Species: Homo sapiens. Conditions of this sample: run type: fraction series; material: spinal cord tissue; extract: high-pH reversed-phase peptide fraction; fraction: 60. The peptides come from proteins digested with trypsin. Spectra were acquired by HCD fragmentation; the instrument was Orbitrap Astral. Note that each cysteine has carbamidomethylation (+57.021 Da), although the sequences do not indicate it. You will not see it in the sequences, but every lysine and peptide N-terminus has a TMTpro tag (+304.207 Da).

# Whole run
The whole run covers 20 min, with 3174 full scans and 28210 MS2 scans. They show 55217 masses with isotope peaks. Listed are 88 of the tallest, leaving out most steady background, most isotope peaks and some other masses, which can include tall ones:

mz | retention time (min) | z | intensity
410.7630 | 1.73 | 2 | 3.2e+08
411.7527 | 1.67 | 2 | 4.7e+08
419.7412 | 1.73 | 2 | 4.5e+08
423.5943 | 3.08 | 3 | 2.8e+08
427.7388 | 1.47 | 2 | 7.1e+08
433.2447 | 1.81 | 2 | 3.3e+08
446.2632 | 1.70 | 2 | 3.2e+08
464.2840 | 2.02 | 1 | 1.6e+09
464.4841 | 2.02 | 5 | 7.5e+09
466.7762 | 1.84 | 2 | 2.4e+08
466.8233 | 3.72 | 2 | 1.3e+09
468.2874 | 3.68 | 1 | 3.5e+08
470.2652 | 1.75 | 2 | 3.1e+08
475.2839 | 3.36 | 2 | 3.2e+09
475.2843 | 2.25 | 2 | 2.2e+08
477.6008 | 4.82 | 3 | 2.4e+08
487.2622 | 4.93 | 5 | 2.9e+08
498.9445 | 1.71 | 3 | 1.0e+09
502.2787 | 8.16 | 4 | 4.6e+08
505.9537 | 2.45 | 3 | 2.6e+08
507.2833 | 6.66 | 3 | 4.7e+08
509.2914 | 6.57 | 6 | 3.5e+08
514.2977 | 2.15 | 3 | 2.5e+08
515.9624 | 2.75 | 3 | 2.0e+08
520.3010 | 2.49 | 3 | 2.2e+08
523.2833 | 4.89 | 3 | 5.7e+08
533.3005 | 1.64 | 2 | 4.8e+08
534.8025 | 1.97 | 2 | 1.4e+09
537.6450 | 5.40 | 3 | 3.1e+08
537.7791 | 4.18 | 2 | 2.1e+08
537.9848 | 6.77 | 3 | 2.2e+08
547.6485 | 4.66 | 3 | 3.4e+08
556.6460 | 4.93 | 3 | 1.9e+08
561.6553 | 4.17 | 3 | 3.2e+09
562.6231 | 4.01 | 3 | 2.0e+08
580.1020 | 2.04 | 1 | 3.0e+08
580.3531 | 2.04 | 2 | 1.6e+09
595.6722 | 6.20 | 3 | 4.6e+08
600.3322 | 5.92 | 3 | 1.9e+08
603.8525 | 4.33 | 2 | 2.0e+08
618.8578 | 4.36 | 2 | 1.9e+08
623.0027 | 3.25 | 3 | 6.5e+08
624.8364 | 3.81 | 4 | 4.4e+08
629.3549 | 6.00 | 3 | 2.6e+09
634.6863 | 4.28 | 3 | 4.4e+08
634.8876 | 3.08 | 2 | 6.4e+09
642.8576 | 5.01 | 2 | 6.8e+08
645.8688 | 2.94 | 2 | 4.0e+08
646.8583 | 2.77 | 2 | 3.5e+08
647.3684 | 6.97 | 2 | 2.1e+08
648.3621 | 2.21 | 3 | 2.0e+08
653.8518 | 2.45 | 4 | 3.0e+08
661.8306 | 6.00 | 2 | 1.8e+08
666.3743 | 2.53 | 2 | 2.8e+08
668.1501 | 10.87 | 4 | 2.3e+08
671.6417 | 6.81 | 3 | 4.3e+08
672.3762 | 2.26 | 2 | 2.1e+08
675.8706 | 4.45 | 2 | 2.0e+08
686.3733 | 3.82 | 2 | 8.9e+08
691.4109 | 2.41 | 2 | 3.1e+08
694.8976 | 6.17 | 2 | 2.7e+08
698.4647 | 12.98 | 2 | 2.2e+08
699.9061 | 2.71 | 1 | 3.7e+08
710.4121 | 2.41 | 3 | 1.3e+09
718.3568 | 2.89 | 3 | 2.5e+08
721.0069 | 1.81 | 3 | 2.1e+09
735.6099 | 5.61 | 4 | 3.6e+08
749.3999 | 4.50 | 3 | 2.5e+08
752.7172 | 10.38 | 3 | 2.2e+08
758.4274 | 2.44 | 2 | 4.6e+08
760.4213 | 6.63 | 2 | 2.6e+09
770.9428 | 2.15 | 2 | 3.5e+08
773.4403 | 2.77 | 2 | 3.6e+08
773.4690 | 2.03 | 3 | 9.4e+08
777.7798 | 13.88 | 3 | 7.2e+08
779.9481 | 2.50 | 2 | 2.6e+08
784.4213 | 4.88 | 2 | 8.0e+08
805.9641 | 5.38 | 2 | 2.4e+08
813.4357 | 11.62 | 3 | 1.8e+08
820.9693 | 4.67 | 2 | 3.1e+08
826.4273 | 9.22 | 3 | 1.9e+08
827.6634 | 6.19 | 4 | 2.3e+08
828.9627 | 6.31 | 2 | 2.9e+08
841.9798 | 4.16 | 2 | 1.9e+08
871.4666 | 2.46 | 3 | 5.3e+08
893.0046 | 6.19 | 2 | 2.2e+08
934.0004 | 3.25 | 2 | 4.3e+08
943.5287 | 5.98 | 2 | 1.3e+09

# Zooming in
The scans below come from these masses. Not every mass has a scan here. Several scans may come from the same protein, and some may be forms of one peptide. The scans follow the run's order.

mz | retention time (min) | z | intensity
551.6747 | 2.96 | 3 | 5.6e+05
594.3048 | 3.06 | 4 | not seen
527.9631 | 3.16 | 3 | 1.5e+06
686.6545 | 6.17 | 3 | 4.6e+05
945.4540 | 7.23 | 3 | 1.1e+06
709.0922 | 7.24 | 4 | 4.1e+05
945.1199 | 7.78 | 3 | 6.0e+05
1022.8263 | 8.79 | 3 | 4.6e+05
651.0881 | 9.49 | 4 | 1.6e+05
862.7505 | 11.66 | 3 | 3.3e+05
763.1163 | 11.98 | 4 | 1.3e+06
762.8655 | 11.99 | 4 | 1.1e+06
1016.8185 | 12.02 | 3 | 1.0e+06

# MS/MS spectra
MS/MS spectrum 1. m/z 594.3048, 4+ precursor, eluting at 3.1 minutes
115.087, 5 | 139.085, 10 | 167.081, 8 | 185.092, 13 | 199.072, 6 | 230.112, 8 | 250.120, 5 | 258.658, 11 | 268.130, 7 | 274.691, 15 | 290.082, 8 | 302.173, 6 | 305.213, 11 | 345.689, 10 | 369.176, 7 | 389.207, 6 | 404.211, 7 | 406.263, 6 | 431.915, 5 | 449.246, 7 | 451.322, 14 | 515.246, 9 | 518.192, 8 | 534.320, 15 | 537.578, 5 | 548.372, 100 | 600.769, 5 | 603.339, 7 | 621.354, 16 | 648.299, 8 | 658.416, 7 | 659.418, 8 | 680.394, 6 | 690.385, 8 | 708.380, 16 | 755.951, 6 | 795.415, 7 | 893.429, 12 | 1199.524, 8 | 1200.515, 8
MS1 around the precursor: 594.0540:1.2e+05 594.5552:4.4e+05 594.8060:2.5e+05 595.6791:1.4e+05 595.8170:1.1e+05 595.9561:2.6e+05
Ranked matches:
- TQSSSCEDLPSTTQPK [99%]
Source protein: Isoform 3 of Peripheral plasma membrane protein CASK (CASK, O14936-3)
Explained peaks:
167.081,int(PS-H2O)
185.092,int(PS)
230.112,int(TQ)
274.691,y2(2+)
290.082,int(CE)
305.213,intact tag
406.263,b1
451.322,y1
515.246,int(PSTTQ)
518.192,int(CEDL)
534.320,b2
548.372,y2
603.339,b3-H2O
621.354,b3
680.394,a4
690.385,b4-H2O
708.380,b4
795.415,b5
1199.524,b8

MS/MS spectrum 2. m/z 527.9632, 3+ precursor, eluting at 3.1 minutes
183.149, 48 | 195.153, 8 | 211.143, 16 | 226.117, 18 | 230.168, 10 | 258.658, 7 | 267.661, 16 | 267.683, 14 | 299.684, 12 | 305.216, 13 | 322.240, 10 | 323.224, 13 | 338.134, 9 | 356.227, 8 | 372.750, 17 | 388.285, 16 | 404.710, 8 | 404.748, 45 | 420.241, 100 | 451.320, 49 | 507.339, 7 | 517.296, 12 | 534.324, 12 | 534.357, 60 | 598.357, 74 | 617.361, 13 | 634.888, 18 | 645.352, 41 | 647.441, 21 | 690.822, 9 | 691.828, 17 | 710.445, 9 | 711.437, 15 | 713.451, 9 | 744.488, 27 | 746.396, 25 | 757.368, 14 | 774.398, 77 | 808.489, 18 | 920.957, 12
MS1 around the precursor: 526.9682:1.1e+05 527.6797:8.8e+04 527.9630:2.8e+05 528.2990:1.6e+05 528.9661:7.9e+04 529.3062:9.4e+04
Ranked matches:
- DPQEPIM[+15.9949]K [99%]
Source protein: Delta-1-pyrroline-5-carboxylate dehydrogenase, mitochondrial (ALDH4A1, P30038)
Explained peaks:
183.149,int(PI-CO)
211.143,int(PI)
226.117,int(PQ)
267.683,y2-CH4SO(2+)
299.684,y2(2+)
305.216,intact tag
356.227,y3(2+)
372.750,y4-CH4SO(2+)
404.748,y4(2+)
420.241,b1
451.320,y1
517.296,b2
534.357,y2-CH4SO
598.357,y2
617.361,a3
645.352,b3
647.441,y3-CH4SO
711.437,y3
746.396,a4
757.368,b4-NH3
774.398,b4
808.489,y4

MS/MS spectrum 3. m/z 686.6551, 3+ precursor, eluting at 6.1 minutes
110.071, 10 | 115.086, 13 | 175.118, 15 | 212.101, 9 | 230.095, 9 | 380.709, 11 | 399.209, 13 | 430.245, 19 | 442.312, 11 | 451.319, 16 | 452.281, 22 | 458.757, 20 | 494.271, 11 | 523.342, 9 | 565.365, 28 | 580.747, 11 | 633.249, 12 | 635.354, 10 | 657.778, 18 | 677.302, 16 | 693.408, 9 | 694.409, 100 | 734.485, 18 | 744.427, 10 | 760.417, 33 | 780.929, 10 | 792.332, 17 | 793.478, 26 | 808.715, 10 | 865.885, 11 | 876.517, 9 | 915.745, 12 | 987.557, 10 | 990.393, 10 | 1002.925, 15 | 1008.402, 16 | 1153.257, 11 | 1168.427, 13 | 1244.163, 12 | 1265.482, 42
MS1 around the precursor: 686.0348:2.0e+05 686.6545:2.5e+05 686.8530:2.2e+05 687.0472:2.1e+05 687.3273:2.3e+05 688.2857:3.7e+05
Ranked matches:
- FIEVPCSEDYDSHR [99%]
Source protein: 2-oxoglutarate and iron-dependent oxygenase domain-containing protein 3 (OGFOD3, Q6PK18)
Explained peaks:
110.071,imm. H
175.118,y1
399.209,y3
452.281,b1
565.365,b2
633.249,y10(2+)
677.302,y5
694.409,b3
792.332,y6
793.478,b4
990.393,y8-H2O
1008.402,y8
1168.427,y9
1265.482,y10

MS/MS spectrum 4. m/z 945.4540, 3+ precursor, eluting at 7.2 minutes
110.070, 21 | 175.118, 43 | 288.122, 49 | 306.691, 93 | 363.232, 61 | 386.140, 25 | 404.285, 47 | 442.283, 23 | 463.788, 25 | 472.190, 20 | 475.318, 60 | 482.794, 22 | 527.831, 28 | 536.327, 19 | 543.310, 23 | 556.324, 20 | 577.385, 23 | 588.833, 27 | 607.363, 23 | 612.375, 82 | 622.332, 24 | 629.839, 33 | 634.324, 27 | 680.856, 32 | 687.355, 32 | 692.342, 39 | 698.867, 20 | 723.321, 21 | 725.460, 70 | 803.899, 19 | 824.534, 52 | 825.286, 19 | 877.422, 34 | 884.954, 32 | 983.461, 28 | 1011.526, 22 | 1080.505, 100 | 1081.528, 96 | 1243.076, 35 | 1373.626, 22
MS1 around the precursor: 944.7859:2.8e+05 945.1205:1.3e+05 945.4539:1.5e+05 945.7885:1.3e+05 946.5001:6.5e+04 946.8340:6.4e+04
Ranked matches:
- VAHIVTGEM[+15.9949]DSYEPGAYTEGVMR at M+2 [99%]
Source protein: Catenin alpha-3 (CTNNA3, Q9UI47)
Explained peaks:
110.070,imm. H
175.118,y1
306.691,b3(2+)
363.232,b4(2+)
404.285,b1
475.318,b2
482.794,b7-H2O(2+)
556.324,b8(2+)
612.375,b3
629.839,b9(2+)
687.355,b10(2+)
692.342,y6
725.460,b4
824.534,b5
983.461,y9
1080.505,y10

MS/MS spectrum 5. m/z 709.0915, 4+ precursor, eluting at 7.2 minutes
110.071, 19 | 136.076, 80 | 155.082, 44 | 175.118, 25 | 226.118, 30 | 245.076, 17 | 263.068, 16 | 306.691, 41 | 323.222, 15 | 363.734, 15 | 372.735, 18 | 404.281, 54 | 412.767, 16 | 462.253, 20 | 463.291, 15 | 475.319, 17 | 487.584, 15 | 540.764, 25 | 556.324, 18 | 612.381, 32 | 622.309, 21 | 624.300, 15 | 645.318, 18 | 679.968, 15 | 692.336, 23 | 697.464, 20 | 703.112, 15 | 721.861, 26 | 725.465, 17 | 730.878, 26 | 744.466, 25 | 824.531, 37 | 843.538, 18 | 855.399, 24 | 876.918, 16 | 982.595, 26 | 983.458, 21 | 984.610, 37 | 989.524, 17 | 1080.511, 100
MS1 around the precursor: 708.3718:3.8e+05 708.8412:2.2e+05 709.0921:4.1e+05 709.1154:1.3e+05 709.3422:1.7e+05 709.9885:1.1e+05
Ranked matches:
- VAHIVTGEM[+15.9949]DSYEPGAYTEGVMR at M+1 [99%]
Source protein: Catenin alpha-3 (CTNNA3, Q9UI47)
Explained peaks:
110.071,imm. H
136.076,imm. Y
155.082,int(PG)
175.118,y1
226.118,int(PGA)
263.068,int(M[+15.9949]D)
306.691,b3(2+)
404.281,b1
412.767,b5(2+)
462.253,y4
463.291,b6(2+)
475.319,b2
540.764,y10(2+)
556.324,b8(2+)
612.381,b3
692.336,y6
697.464,a4
721.861,b11-H2O(2+)
725.465,b4
730.878,b11(2+)
824.531,b5
855.399,y7
876.918,b13(2+)
982.595,b7
983.458,y9
1080.511,y10

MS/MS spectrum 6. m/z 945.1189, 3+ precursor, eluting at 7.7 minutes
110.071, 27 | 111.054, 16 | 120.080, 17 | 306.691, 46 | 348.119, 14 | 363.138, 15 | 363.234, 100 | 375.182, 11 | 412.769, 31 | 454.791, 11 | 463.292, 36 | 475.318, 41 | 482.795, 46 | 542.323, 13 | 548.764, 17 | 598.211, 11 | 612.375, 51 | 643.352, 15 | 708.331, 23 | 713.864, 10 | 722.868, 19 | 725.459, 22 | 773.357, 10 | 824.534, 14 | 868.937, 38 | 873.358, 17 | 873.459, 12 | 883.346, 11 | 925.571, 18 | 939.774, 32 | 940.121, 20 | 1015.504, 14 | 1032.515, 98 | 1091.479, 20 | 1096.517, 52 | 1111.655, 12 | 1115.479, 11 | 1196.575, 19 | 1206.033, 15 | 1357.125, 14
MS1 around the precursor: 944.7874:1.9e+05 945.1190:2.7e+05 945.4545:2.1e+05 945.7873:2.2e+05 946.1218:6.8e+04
Ranked matches:
- VAHIVTGEMDSYEPGAYTEGVM[+15.9949]R at M+1 [75%]
- VAHIVTGEMDSYEP[+15.9949]GAYTEGVMR at M+1 [10%]
Source protein: Catenin alpha-3 (CTNNA3, Q9UI47)
Explained peaks, taking the likeliest candidate:
110.071,imm. H
306.691,b3(2+)
363.234,b4(2+)
412.769,b5(2+)
463.292,b6(2+)
475.318,b2
482.795,b7-H2O(2+)
548.764,y10(2+)
612.375,b3
708.331,y6
713.864,b11-H2O(2+)
722.868,b11(2+)
725.459,b4
824.534,b5
868.937,b13(2+)
925.571,b6
1032.515,y10-CH4SO
1096.517,y10
1111.655,b8
1206.033,y22-H2O(2+)

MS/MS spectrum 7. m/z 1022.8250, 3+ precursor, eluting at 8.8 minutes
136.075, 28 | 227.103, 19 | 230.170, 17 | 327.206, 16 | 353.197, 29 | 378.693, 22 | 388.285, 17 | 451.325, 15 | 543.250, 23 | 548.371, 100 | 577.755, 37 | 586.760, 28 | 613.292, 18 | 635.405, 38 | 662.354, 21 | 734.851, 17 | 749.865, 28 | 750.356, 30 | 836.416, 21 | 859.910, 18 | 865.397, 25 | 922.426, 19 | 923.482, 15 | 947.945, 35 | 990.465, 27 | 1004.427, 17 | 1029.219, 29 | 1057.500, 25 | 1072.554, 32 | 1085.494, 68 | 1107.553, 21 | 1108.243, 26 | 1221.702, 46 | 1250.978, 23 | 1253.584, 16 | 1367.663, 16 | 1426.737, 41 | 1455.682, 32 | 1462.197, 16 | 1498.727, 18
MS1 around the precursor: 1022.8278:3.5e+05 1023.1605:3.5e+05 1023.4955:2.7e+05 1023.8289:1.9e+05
Ranked matches:
- AAEECGYSVQVISMEPESCSPK [90%]
Source protein: Glutathione S-transferase C-terminal domain-containing protein (GSTCD, Q8NEC7)
Explained peaks:
136.075,imm. Y
327.206,int(VQV)
451.325,y1
548.371,y2
635.405,y3
865.397,b5
922.426,b6
1057.500,a7
1085.494,b7
1253.584,b9-H2O
1455.682,y10
1498.727,b11

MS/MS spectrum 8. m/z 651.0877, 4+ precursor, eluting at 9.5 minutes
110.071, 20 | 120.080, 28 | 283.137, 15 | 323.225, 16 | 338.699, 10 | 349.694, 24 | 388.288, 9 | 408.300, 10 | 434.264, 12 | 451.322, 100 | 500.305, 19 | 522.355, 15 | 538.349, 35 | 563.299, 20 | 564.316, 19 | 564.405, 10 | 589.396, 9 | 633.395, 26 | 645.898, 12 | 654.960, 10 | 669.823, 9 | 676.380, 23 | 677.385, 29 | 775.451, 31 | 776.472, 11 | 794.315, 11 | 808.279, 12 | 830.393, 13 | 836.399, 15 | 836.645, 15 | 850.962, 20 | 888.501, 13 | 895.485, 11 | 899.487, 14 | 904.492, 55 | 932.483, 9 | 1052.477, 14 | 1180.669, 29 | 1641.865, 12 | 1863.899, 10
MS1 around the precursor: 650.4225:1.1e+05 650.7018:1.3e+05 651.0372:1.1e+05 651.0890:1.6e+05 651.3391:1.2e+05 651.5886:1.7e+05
Ranked matches:
- EELVEPQGPAISDFSCSK [99%]
Source protein: Very large A-kinase anchor protein (CRYBG3, Q68DQ2)
Explained peaks:
120.080,imm. F
283.137,int(PQG)
349.694,y3(2+)
451.322,y1
538.349,y2
563.299,b2
564.316,int(PQGPAI)
676.380,b3
775.451,b4
904.492,b5
932.483,y5

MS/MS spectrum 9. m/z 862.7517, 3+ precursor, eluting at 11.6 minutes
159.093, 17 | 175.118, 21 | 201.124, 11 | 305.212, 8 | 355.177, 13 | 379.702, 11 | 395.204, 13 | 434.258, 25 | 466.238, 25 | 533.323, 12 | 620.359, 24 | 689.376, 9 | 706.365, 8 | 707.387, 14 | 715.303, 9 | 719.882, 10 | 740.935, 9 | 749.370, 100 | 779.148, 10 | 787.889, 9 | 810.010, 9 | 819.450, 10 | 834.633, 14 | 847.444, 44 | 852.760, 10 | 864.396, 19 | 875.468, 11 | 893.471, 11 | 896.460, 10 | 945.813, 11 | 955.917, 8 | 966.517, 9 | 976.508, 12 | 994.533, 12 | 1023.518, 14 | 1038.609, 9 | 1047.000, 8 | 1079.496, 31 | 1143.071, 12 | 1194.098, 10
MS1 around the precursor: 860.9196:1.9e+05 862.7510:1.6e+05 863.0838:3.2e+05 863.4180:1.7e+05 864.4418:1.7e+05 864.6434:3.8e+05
Ranked matches:
- EVSSWTVEGDINTDPWAGYR [99%]
Source protein: Methionine aminopeptidase 1 (METAP1, P53582)
Explained peaks:
159.093,imm. W
175.118,y1
201.124,int(TV)
305.212,intact tag
355.177,int(PWA)
395.204,y3
434.258,b1
466.238,y4
533.323,b2
620.359,b3
689.376,b4-H2O
707.387,b4
749.370,y6
864.396,y7
875.468,b5-H2O
893.471,b5
966.517,a6
976.508,b6-H2O
994.533,b6
1079.496,y9

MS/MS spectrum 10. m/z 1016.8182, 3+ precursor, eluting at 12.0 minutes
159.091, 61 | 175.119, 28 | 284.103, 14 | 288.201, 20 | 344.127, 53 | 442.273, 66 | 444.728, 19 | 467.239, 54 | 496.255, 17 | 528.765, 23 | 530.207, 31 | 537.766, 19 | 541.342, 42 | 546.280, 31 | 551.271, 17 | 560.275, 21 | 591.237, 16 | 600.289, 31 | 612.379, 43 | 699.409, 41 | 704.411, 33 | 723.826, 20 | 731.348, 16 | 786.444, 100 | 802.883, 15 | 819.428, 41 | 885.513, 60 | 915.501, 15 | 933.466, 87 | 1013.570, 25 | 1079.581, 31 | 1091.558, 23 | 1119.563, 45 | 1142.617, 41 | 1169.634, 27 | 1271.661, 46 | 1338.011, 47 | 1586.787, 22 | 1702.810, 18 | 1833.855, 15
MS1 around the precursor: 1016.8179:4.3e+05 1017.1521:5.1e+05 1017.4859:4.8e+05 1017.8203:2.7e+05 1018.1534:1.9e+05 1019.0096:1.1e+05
Ranked matches:
- HVYDNWPMDWEEEQVSSPNILR [99%]
Source protein: Ubiquitin-like protein 3 (UBL3, O95164)
Explained peaks:
159.091,imm. W
175.119,y1
288.201,y2
344.127,int(PMD)
442.273,b1
467.239,b5(2+)
530.207,int(WPMD)
541.342,b2
551.271,b6-H2O(2+)
560.275,b6(2+)
600.289,b7-NH3(2+)
612.379,y5
699.409,y6
704.411,b3
786.444,y7
819.428,b4
885.513,y8
933.466,b5
1013.570,y9
1091.558,a6
1119.563,b6
1142.617,y10
1271.661,y11
1586.787,y13

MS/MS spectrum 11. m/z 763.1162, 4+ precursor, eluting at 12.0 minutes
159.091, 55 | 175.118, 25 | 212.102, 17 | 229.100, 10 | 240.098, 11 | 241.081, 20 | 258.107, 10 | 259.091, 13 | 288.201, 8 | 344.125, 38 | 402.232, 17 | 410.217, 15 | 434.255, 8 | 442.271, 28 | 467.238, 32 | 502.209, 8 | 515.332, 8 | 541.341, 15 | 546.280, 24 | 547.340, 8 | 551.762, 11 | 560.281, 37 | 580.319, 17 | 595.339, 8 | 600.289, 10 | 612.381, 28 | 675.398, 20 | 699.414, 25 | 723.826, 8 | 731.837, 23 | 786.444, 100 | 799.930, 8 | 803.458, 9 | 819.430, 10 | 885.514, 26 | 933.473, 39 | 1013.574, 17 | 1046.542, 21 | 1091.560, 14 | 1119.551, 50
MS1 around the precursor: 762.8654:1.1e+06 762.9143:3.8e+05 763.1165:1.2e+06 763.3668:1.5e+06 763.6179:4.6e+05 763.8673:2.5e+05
Ranked matches:
- HVYDNWPMDWEEEQVSSPNILR at M+1 [99%]
Source protein: Ubiquitin-like protein 3 (UBL3, O95164)
Explained peaks:
159.091,imm. W
175.118,y1
212.102,int(PN)
229.100,int(PM)
240.098,int(EQ-H2O)
241.081,int(EE-H2O)
258.107,int(EQ)
259.091,int(EE)
288.201,y2
344.125,int(PMD)
410.217,b4(2+)
434.255,y8-H2O(2+)
442.271,b1
467.238,b5(2+)
515.332,y4
541.341,b2
551.762,b6-NH3(2+)
560.281,b6(2+)
600.289,b7-NH3(2+)
612.381,y5
699.414,y6
731.837,b9(2+)
786.444,y7
819.430,b4
885.514,y8
933.473,b5
1013.574,y9
1091.560,a6
1119.551,b6

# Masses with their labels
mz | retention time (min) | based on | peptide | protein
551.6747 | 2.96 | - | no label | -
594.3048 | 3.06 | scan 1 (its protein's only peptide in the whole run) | TQSSSCEDLPSTTQPK | CASK (rests on one peptide)
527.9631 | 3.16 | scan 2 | DPQEPIM[+15.9949]K | ALDH4A1
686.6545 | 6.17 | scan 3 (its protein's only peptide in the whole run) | FIEVPCSEDYDSHR | OGFOD3 (rests on one peptide)
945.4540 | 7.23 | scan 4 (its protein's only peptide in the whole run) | VAHIVTGEM[+15.9949]DSYEPGAYTEGVMR at M+2 | CTNNA3 (rests on one peptide)
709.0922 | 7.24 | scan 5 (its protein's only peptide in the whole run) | VAHIVTGEM[+15.9949]DSYEPGAYTEGVMR at M+1 | CTNNA3 (rests on one peptide)
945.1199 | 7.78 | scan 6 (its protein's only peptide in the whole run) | VAHIVTGEMDSYEPGAYTEGVM[+15.9949]R at M+1 (site uncertain) | CTNNA3 (rests on one peptide)
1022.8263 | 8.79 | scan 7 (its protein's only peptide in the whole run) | AAEECGYSVQVISMEPESCSPK | GSTCD (rests on one peptide)
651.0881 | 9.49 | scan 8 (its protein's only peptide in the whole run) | EELVEPQGPAISDFSCSK | CRYBG3 (rests on one peptide)
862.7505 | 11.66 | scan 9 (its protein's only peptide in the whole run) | EVSSWTVEGDINTDPWAGYR | METAP1 (rests on one peptide)
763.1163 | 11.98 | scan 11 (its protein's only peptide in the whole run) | HVYDNWPMDWEEEQVSSPNILR at M+1 | UBL3 (rests on one peptide)
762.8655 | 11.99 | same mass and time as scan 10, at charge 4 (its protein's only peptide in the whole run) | HVYDNWPMDWEEEQVSSPNILR | UBL3 (rests on one peptide)
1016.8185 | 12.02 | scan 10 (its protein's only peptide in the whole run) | HVYDNWPMDWEEEQVSSPNILR | UBL3 (rests on one peptide)